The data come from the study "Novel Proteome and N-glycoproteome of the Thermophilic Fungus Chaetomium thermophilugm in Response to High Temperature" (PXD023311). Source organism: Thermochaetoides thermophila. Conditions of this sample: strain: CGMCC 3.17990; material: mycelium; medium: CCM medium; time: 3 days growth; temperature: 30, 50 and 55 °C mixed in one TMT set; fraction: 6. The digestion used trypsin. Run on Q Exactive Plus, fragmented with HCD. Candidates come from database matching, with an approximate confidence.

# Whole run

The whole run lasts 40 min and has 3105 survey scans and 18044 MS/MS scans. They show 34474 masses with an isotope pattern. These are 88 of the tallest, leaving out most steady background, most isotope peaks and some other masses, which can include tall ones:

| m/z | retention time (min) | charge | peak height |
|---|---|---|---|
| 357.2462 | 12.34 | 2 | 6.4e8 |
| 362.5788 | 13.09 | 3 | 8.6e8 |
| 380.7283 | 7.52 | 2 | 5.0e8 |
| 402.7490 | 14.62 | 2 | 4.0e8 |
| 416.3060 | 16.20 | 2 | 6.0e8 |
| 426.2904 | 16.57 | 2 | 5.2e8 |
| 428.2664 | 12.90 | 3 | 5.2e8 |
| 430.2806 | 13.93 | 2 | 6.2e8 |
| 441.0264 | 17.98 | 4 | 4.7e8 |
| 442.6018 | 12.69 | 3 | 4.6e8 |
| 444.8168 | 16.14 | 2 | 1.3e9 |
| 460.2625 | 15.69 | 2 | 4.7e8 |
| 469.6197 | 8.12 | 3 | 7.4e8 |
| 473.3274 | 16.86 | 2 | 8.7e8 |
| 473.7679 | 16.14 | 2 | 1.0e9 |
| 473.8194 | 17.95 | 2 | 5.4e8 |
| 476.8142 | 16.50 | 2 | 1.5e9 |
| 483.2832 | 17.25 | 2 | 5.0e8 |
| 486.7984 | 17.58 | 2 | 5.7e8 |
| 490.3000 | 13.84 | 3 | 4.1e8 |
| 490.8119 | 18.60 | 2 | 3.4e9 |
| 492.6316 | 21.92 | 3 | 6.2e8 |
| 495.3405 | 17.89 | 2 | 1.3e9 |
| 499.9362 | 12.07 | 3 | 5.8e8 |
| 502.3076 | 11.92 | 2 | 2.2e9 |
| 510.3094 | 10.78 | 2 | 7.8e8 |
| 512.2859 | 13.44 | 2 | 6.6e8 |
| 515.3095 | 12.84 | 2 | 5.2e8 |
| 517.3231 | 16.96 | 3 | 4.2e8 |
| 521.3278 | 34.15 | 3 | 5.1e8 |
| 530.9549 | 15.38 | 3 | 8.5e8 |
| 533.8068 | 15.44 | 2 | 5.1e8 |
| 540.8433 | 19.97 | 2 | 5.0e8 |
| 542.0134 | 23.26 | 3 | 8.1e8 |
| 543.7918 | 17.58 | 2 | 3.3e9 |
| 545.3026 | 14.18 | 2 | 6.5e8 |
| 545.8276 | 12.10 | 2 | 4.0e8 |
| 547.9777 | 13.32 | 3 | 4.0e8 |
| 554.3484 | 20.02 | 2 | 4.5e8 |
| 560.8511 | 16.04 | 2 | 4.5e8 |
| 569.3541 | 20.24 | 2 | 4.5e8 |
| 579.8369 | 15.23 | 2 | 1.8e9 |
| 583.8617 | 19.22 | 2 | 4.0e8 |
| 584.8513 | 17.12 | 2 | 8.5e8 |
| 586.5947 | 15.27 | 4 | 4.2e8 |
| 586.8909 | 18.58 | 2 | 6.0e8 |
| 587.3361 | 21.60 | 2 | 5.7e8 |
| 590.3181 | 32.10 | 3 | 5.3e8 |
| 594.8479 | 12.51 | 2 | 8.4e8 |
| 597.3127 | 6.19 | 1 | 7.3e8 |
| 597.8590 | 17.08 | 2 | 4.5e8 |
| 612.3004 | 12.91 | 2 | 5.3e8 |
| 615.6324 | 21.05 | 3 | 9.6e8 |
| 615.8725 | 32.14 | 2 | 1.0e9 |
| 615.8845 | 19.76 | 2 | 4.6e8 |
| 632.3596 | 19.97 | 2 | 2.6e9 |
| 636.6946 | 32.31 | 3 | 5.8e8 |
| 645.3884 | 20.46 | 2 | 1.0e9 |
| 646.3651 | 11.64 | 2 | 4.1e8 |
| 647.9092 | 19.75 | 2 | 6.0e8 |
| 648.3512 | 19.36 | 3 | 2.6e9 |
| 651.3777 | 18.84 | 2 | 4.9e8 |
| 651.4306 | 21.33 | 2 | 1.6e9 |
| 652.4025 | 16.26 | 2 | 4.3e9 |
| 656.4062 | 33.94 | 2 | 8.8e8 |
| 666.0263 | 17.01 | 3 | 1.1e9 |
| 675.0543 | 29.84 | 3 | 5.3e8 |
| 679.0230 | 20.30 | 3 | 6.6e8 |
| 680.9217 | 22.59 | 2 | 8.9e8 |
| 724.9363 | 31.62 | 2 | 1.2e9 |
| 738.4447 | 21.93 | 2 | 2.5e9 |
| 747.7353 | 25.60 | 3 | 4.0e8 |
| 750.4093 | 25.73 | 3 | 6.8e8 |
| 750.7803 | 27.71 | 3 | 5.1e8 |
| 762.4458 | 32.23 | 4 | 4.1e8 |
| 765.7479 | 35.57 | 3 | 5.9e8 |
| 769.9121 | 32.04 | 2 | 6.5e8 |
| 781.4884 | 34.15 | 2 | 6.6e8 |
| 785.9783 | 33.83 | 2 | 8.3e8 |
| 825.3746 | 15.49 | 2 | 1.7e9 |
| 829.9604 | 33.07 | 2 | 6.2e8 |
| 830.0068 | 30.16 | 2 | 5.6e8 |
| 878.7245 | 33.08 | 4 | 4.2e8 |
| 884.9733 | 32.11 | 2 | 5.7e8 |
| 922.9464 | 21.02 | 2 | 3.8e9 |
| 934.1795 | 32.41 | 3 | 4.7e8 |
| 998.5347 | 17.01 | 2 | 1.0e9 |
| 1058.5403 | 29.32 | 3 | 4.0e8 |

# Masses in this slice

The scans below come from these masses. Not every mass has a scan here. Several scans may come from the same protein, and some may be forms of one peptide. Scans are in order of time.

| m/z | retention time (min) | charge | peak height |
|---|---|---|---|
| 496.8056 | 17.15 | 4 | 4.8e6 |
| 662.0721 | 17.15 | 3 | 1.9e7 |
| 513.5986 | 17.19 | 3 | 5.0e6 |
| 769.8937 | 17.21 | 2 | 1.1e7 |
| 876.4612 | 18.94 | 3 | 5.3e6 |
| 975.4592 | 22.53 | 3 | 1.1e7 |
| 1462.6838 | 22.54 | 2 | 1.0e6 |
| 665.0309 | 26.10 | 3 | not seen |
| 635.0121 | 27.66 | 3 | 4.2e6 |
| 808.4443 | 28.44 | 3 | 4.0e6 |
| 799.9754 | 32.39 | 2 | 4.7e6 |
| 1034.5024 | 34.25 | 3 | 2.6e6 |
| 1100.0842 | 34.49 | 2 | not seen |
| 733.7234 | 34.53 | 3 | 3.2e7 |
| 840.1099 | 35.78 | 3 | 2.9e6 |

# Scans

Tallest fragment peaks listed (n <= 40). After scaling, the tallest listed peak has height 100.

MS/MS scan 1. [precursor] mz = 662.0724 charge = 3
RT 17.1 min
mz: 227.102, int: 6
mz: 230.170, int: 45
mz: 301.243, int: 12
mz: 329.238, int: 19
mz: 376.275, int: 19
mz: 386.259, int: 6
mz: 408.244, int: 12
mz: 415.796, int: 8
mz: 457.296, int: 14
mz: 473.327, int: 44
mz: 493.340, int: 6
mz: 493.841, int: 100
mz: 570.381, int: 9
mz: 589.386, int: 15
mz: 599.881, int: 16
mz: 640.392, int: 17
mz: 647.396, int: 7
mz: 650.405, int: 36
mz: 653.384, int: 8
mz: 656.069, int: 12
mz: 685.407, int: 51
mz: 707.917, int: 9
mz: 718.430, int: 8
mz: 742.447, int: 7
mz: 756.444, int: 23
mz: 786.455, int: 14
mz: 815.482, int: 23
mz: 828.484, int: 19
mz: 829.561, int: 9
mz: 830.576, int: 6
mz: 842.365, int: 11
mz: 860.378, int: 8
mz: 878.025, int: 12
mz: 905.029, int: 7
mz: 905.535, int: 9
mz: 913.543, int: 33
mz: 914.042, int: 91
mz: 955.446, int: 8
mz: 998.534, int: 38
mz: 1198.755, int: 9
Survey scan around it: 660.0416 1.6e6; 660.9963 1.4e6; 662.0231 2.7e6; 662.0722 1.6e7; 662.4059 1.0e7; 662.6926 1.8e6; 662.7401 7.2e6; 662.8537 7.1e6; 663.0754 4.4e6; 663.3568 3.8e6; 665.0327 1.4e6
Assignments: [(376.275, "y1"), (473.327, "y2"), (415.796, "y3^2"), (493.841, "y5^2"), (1198.755, "y7"), (599.881, "y7^2"), (650.405, "y8^2"), (707.917, "y9^2"), (828.484, "y12^2"), (329.238, "b1"), (386.259, "b2"), (457.296, "b3"), (570.381, "b4"), (685.407, "b5"), (786.455, "b6"), (998.534, "b8"), (756.444, "b11^2"), (301.243, "a1"), (656.069, "p-H2O^3"), (230.170, "tag ion")]
Likeliest peptide: (+229.16)-VGAIDTPDGVK(+229.16)PK(+229.16)
Match confidence: 0.99
Close rivals: none
Protein: Enoyl reductase (ER) domain-containing protein (CTHT_0017840, G0S2N2, Chaetomium thermophilum)

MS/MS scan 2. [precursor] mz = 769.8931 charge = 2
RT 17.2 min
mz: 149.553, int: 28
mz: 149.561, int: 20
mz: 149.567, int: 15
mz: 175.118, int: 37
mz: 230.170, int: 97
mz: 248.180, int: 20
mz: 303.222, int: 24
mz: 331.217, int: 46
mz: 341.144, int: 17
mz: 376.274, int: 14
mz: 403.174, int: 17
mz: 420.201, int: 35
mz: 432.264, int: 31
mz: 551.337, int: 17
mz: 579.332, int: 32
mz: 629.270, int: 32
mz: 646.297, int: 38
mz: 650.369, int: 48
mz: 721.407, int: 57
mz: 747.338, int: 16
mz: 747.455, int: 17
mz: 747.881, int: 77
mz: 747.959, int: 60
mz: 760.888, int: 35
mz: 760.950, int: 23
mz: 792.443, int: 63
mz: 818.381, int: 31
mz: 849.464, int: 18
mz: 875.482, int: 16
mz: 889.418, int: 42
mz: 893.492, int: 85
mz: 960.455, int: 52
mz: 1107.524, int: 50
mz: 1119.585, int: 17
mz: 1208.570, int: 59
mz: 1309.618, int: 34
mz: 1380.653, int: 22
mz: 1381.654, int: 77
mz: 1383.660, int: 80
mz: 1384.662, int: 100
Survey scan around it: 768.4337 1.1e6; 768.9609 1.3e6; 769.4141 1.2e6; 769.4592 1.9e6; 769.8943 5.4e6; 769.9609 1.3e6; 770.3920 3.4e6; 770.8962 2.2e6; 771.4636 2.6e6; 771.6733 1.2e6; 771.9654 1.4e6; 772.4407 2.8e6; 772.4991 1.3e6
Assignments: [(175.118, "y1"), (420.201, "y3"), (646.297, "y5"), (747.338, "y6"), (818.381, "y7"), (889.418, "y8"), (960.455, "y9"), (1107.524, "y10"), (1208.570, "y11"), (331.217, "b1"), (432.264, "b2"), (579.332, "b3"), (650.369, "b4"), (721.407, "b5"), (792.443, "b6"), (893.492, "b7"), (1119.585, "b9"), (403.174, "y3-NH3"), (629.270, "y5-NH3"), (875.482, "b7-H2O"), (303.222, "a1"), (551.337, "a3"), (760.888, "p-H2O^2"), (341.144, "internal-PEN"), (230.170, "tag ion")]
Likeliest peptide: (+229.16)-TTFAAATPENMR
Match confidence: 0.99
Close rivals: none
Protein: aromatic-amino-acid transaminase (CTHT_0057710, G0SCM0, Chaetomium thermophilum)

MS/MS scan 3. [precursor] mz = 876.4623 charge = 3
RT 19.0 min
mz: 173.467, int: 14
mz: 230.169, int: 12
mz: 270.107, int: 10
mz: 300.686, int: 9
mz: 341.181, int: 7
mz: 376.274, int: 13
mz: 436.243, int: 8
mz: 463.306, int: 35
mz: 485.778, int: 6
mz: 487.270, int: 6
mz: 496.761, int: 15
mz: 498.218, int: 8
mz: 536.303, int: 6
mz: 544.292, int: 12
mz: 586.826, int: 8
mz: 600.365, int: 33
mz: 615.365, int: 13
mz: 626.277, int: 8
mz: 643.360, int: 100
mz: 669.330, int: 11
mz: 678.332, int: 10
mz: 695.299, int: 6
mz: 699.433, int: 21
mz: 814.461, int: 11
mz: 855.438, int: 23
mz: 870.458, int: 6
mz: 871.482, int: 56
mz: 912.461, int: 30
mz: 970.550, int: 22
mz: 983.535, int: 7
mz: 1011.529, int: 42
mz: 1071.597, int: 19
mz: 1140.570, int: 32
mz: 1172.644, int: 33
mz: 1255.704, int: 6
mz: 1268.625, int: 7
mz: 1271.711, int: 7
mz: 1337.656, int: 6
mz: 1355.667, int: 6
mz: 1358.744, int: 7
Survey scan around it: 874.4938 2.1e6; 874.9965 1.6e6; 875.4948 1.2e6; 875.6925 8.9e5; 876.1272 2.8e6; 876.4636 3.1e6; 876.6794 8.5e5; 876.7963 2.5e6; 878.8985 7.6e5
Assignments: [(376.274, "y1"), (463.306, "y2"), (600.365, "y3"), (300.686, "y3^2"), (699.433, "y4"), (814.461, "y5"), (871.482, "y6"), (436.243, "y6^2"), (970.550, "y7"), (485.778, "y7^2"), (1071.597, "y8"), (536.303, "y8^2"), (1172.644, "y9"), (586.826, "y9^2"), (1271.711, "y10"), (1358.744, "y11"), (487.270, "b2"), (544.292, "b3"), (643.360, "b4"), (855.438, "b6"), (912.461, "b7"), (1011.529, "b8"), (1140.570, "b9"), (1268.625, "b10"), (1355.667, "b11"), (1337.656, "b11-H2O"), (615.365, "a4"), (983.535, "a8"), (870.458, "p-NH3^3"), (270.107, "internal-PDG"), (498.218, "internal-PDGVE"), (626.277, "internal-PDGVEQ"), (230.169, "tag ion")]
Likeliest peptide: (+229.16)-QEGVPDGVEQSVTTVGDVHSK(+229.16) selected as M+1
Match confidence: 0.99
Close rivals: none
Protein: Enoyl reductase (ER) domain-containing protein (CTHT_0017840, G0S2N2, Chaetomium thermophilum)

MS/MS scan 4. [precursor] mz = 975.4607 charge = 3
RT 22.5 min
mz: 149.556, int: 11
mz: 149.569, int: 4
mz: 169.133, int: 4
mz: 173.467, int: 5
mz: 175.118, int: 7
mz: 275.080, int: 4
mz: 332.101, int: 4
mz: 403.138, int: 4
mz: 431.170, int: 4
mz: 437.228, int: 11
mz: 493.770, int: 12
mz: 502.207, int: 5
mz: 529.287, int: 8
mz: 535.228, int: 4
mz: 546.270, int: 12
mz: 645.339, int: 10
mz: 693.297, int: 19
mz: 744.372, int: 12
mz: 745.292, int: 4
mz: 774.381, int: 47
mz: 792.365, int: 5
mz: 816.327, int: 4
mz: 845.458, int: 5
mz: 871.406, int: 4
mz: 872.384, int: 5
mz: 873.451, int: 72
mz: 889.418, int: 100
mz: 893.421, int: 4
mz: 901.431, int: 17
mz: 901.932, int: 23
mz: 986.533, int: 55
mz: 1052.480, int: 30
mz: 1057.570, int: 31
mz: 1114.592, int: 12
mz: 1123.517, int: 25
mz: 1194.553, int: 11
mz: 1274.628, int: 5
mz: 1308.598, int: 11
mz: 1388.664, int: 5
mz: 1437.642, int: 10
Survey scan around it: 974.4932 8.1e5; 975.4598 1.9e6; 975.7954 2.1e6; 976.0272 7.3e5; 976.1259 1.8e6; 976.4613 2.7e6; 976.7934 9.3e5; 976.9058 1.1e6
Assignments: [(175.118, "y1"), (535.228, "y4"), (693.297, "y6"), (792.365, "y7"), (889.418, "y8"), (1052.480, "y9"), (1123.517, "y10"), (1194.553, "y11"), (1308.598, "y12"), (1437.642, "y13"), (546.270, "b3"), (645.339, "b4"), (774.381, "b5"), (873.451, "b6"), (986.533, "b7"), (1057.570, "b8"), (1114.592, "b9"), (1274.628, "b10"), (1388.664, "b11"), (871.406, "y8-H2O"), (872.384, "y8-NH3"), (845.458, "a6"), (275.080, "internal-C(+57.02)N"), (332.101, "internal-GC(+57.02)N"), (403.138, "internal-AGC(+57.02)N"), (431.170, "internal-GC(+57.02)NV")]
Likeliest peptide: (+229.16)-NSDVEVIAGC(+57.02)NVENAAYPVGTC(+57.02)AER
Match confidence: 0.99
Close rivals: none
Protein: Cytidine deaminase (CTHT_0057810, G0SCN0, Chaetomium thermophilum)

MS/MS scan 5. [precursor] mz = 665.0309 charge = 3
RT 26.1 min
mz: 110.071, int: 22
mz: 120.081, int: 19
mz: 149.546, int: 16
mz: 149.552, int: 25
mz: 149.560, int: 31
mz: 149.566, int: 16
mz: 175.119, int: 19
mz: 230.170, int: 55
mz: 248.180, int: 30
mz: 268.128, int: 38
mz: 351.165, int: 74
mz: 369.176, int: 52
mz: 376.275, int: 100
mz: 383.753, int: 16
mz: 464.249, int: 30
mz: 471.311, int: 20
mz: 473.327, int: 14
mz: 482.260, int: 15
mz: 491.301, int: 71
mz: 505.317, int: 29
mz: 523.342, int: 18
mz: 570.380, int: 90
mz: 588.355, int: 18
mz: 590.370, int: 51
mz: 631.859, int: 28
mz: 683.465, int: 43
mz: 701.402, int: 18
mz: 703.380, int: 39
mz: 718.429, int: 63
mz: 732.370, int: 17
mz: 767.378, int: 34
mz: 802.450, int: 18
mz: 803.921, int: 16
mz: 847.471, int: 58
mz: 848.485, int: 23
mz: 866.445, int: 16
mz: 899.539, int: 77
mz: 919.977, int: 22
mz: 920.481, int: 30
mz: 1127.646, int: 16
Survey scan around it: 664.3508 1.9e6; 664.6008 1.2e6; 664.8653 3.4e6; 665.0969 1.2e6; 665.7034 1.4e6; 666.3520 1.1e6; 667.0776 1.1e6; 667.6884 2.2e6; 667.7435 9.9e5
Assignments: [(376.275, "y1"), (505.317, "y2"), (767.378, "y4"), (866.445, "y5"), (471.311, "b3"), (570.380, "b4"), (683.465, "b5"), (899.539, "b7"), (1127.646, "b9"), (588.355, "y3-CH4SO"), (703.380, "y4-CH4SO"), (802.450, "y5-CH4SO"), (230.170, "tag ion")]
Likeliest peptide: (+229.16)-AVAVITDVEVDM(+15.99)EK(+229.16)
Match confidence: 0.90
Close rivals: none
Protein: Cytidine deaminase (CTHT_0057810, G0SCN0, Chaetomium thermophilum)

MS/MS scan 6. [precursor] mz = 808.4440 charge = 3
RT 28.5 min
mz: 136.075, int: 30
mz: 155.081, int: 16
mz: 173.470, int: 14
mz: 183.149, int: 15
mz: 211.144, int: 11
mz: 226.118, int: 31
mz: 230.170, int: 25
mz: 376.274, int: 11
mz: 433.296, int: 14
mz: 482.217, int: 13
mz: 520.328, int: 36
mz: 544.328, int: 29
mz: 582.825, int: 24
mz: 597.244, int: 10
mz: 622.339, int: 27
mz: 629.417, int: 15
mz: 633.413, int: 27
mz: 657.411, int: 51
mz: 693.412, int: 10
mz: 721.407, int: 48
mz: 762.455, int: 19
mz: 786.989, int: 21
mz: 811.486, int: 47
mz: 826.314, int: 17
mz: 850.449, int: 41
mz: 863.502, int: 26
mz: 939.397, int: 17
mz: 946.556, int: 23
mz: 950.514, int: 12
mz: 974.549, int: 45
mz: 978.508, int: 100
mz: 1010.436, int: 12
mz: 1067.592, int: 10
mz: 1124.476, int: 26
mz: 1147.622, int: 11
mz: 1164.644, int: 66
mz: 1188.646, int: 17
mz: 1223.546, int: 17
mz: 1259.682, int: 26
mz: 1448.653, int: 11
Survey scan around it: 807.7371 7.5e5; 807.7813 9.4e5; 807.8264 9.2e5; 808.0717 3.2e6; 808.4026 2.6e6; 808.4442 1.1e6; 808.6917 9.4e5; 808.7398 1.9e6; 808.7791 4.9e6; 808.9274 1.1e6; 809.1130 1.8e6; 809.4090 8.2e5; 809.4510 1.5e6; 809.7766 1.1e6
Assignments: none
Likeliest peptide: not identified

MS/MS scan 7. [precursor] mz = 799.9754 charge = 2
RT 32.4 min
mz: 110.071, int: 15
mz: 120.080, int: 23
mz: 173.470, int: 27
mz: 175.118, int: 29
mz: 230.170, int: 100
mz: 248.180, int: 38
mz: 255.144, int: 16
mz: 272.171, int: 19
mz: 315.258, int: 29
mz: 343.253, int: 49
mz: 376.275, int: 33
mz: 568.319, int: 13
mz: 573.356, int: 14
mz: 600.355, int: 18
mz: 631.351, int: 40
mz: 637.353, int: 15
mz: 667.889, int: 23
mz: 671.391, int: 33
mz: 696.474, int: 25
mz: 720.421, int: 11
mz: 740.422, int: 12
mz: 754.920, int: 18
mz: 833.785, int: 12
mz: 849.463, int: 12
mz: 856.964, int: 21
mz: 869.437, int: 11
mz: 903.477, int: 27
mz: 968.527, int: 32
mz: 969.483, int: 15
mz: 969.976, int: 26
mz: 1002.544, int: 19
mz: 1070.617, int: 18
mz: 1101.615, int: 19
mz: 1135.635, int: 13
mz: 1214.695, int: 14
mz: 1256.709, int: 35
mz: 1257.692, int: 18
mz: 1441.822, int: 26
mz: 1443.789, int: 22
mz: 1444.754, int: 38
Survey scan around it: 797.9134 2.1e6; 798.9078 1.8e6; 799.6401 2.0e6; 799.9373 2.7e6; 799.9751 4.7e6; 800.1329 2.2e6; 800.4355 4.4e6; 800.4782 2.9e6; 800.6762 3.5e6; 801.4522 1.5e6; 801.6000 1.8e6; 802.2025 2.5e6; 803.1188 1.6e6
Assignments: [(175.118, "y1"), (272.171, "y2"), (696.474, "y6"), (1070.617, "y10"), (343.253, "b1"), (903.477, "b6"), (1002.544, "b7"), (1101.615, "b8"), (1214.695, "b9"), (255.144, "y2-NH3"), (315.258, "a1"), (230.170, "tag ion")]
Likeliest peptide: (+229.16)-LWGTTDVVLIPR
Match confidence: 0.99
Close rivals: none
Protein: UDP-N-acetylglucosamine transferase subunit ALG14 (ALG14, G0RZ19, Chaetomium thermophilum)

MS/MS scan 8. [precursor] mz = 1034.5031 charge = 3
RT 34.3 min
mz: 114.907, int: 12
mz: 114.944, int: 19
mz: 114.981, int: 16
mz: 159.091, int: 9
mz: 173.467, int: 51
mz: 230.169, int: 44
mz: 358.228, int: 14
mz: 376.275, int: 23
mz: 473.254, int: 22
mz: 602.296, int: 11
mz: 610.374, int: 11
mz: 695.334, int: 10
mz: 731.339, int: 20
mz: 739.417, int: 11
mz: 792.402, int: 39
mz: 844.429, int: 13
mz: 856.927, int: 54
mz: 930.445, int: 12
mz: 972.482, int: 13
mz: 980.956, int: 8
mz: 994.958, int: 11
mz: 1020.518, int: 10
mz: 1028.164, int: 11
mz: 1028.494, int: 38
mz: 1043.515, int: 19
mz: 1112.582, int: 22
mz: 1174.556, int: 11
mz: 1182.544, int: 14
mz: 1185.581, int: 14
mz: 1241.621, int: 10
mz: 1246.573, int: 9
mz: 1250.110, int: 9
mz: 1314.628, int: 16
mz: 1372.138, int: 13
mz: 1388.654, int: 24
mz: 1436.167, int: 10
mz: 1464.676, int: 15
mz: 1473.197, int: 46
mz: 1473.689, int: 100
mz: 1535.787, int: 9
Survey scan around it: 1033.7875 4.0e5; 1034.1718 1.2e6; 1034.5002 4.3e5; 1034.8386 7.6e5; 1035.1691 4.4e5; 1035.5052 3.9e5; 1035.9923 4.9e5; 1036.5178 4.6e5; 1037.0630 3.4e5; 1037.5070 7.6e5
Assignments: [(376.275, "y1"), (610.374, "y3"), (739.417, "y4"), (1112.582, "y7"), (1241.621, "y8"), (792.402, "y10^2"), (856.927, "y11^2"), (1185.581, "y17^2"), (1250.110, "y18^2"), (1314.628, "y19^2"), (1372.138, "y20^2"), (358.228, "b1"), (473.254, "b2"), (602.296, "b3"), (731.339, "b4"), (844.429, "b5"), (972.482, "b6"), (1043.515, "b7"), (1174.556, "b8"), (1388.654, "b10"), (930.445, "b13^2"), (994.958, "b14^2"), (1028.164, "p-H2O^3"), (1028.494, "p-NH3^3"), (159.091, "W immonium"), (230.169, "tag ion")]
Likeliest peptide: (+229.16)-QDEELQAMVDEWREPFEEFSK(+229.16) selected as M+1
Match confidence: 0.99
Close rivals: none
Protein: 5'-nucleotidase-like protein (CTHT_0072030, G0SFT2, Chaetomium thermophilum)

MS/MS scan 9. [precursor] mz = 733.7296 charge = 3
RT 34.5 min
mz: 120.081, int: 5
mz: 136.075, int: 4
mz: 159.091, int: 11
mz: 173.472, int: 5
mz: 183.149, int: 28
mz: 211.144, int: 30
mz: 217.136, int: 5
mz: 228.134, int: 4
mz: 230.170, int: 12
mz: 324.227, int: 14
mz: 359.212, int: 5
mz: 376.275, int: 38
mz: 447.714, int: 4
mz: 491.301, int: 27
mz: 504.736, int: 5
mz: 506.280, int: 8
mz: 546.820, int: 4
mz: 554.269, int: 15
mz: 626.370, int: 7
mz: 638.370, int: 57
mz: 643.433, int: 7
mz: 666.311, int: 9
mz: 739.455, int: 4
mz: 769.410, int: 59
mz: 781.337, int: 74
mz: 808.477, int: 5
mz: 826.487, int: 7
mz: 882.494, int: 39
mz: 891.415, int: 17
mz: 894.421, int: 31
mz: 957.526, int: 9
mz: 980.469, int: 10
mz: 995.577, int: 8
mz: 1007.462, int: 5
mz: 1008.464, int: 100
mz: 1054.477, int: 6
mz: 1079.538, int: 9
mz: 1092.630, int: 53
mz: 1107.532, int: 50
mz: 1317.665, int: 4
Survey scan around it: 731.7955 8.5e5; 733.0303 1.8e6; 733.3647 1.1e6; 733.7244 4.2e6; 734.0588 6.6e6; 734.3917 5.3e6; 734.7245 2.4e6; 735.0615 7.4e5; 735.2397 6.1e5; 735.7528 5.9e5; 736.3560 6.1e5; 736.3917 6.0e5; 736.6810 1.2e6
Assignments: [(376.275, "y1"), (491.301, "y2"), (638.370, "y3"), (769.410, "y4"), (882.494, "y5"), (995.577, "y6"), (1092.630, "y7"), (546.820, "y7^2"), (359.212, "b1"), (506.280, "b2"), (666.311, "b3"), (781.337, "b4"), (894.421, "b5"), (1008.464, "b6"), (1107.532, "b7"), (1317.665, "b9"), (980.469, "a6"), (1079.538, "a7"), (183.149, "internal-PI-CO"), (211.144, "internal-PI"), (228.134, "internal-LN"), (324.227, "internal-PII"), (120.081, "F immonium"), (230.170, "tag ion")]
Likeliest peptide: (+229.16)-EFC(+57.02)DLNVPIIMFDK(+229.16)
Match confidence: 0.90
Close rivals: none
Protein: Cytidine deaminase (CTHT_0057810, G0SCN0, Chaetomium thermophilum)
Probable second peptide in the scan: (+229.16)-GPELLSM(+15.99)WFGESESNIR, charge 3, m/z 733.03; its peaks: b4 626.370, b5 739.455, b6 826.487, y8 891.415

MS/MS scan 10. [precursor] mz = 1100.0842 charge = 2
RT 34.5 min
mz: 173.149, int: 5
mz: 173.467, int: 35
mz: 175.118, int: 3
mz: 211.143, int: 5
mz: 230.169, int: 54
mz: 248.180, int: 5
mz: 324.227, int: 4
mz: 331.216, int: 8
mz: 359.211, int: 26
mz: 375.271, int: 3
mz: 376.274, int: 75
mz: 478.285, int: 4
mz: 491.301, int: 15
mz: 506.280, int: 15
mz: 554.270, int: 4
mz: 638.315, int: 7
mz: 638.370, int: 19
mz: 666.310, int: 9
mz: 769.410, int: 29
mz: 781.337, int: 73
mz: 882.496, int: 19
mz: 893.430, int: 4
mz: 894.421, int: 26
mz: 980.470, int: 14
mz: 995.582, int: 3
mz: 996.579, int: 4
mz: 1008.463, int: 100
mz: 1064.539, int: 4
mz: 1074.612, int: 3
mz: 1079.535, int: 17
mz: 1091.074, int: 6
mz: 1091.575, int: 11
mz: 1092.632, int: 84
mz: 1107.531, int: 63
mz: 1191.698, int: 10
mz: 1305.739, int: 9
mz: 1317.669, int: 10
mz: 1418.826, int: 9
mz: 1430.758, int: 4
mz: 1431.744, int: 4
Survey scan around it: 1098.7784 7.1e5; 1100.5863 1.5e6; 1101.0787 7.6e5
The same neutral mass as scan 9, in a different charge state and at about the same time. Shared peaks include scan 9's b9, y1, y2, y3, y4, y5, y6 and y7.
Assignments: [(376.274, "y1"), (491.301, "y2"), (638.370, "y3"), (769.410, "y4"), (882.496, "y5"), (995.582, "y6"), (1092.632, "y7"), (1191.698, "y8"), (1305.739, "y9"), (1418.826, "y10"), (359.211, "b1"), (506.280, "b2"), (666.310, "b3"), (781.337, "b4"), (894.421, "b5"), (1008.463, "b6"), (1107.531, "b7"), (1317.669, "b9"), (1430.758, "b10"), (1074.612, "y7-H2O"), (331.216, "a1"), (478.285, "a2"), (638.315, "a3"), (980.470, "a6"), (1079.535, "a7"), (1091.074, "p-H2O^2"), (1091.575, "p-NH3^2"), (211.143, "internal-PI"), (324.227, "internal-PII"), (230.169, "tag ion"), (996.579, "y6 isotope")]
Likeliest peptide: (+229.16)-EFC(+57.02)DLNVPIIMFDK(+229.16)
Match confidence: 0.99
Close rivals: none
Protein: Cytidine deaminase (CTHT_0057810, G0SCN0, Chaetomium thermophilum)

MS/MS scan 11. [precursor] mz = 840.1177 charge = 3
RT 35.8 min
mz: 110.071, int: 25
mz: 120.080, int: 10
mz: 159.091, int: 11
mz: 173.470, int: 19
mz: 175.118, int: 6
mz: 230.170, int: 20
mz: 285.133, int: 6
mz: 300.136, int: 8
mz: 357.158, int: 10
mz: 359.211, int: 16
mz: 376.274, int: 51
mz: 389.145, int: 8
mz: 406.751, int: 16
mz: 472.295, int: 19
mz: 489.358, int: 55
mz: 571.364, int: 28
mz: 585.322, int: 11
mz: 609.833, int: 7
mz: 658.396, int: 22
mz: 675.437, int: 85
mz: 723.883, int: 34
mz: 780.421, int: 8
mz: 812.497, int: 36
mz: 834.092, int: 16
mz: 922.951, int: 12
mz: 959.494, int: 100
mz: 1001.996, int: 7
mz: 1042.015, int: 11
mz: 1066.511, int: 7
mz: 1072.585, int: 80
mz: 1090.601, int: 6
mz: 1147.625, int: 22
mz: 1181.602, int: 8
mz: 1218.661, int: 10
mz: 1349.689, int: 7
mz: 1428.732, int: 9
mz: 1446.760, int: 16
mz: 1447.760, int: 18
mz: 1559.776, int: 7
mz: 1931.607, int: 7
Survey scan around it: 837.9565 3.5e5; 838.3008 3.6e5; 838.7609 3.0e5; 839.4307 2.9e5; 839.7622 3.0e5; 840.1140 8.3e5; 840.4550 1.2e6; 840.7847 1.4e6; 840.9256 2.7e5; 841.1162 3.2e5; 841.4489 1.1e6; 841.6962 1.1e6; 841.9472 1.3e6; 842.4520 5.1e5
Assignments: [(376.274, "y1"), (489.358, "y2"), (675.437, "y3"), (812.497, "y4"), (406.751, "y4^2"), (1090.601, "y6"), (1147.625, "y7"), (1218.661, "y8"), (609.833, "y8^2"), (1349.689, "y9"), (1446.760, "y10"), (723.883, "y10^2"), (780.421, "y11^2"), (359.211, "b1"), (472.295, "b2"), (571.364, "b3"), (658.396, "b4"), (959.494, "b6"), (1072.585, "b7"), (1428.732, "b11"), (1559.776, "b12"), (285.133, "internal-FH"), (300.136, "internal-PMA"), (357.158, "internal-PMAG"), (389.145, "internal-SWD"), (110.071, "H immonium"), (120.080, "F immonium"), (159.091, "W immonium"), (230.170, "tag ion"), (1447.760, "y10 isotope")]
Likeliest peptide: (+229.16)-EIVSWDLPMAGMFHWLK(+229.16)
Match confidence: 0.99
Close rivals: none
Protein: aromatic-amino-acid transaminase (CTHT_0057710, G0SCM0, Chaetomium thermophilum)

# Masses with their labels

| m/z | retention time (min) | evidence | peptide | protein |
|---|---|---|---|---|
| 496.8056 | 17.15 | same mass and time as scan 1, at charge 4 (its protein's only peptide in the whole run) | (+229.16)-VGAIDTPDGVK(+229.16)PK(+229.16) | Enoyl reductase (ER) domain-containing protein (G0S2N2) (rests on one peptide) |
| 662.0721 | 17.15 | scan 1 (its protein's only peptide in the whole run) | (+229.16)-VGAIDTPDGVK(+229.16)PK(+229.16) | Enoyl reductase (ER) domain-containing protein (G0S2N2) (rests on one peptide) |
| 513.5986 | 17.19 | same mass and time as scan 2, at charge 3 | (+229.16)-TTFAAATPENMR | aromatic-amino-acid transaminase (G0SCM0) |
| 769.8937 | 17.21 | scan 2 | (+229.16)-TTFAAATPENMR | aromatic-amino-acid transaminase (G0SCM0) |
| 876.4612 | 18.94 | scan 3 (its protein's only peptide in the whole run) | (+229.16)-QEGVPDGVEQSVTTVGDVHSK(+229.16) selected as M+1 | Enoyl reductase (ER) domain-containing protein (G0S2N2) (rests on one peptide) |
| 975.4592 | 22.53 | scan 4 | (+229.16)-NSDVEVIAGC(+57.02)NVENAAYPVGTC(+57.02)AER | Cytidine deaminase (G0SCN0) |
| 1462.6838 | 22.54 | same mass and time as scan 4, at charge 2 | (+229.16)-NSDVEVIAGC(+57.02)NVENAAYPVGTC(+57.02)AER | Cytidine deaminase (G0SCN0) |
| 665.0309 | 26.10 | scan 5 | (+229.16)-AVAVITDVEVDM(+15.99)EK(+229.16) | Cytidine deaminase (G0SCN0) |
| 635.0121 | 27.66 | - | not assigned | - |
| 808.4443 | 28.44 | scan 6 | not assigned | - |
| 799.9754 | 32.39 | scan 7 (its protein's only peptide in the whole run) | (+229.16)-LWGTTDVVLIPR | ALG14 (rests on one peptide) |
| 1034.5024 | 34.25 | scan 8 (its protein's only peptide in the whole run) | (+229.16)-QDEELQAMVDEWREPFEEFSK(+229.16) selected as M+1 | 5'-nucleotidase-like protein (G0SFT2) (rests on one peptide) |
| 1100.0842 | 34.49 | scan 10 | (+229.16)-EFC(+57.02)DLNVPIIMFDK(+229.16) | Cytidine deaminase (G0SCN0) |
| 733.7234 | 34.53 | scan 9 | (+229.16)-EFC(+57.02)DLNVPIIMFDK(+229.16) | Cytidine deaminase (G0SCN0) |
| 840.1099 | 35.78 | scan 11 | (+229.16)-EIVSWDLPMAGMFHWLK(+229.16) | aromatic-amino-acid transaminase (G0SCM0) |

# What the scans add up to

- Scans 1 and 3: 2 peptides of Enoyl reductase (ER) domain-containing protein (CTHT_0017840, G0S2N2, Chaetomium thermophilum). These scans cover residues 237-249 and 258-278 of its 345 residues.
- Scans 2 and 11: 2 peptides of aromatic-amino-acid transaminase (CTHT_0057710, G0SCM0, Chaetomium thermophilum). These scans cover residues 511-527 and 580-591 of its 607 residues.
- Scans 4, 5, 9 and 10: 3 peptides of Cytidine deaminase (CTHT_0057810, G0SCN0, Chaetomium thermophilum). These scans cover residues 63-87, 111-124 and 141-154 of its 183 residues.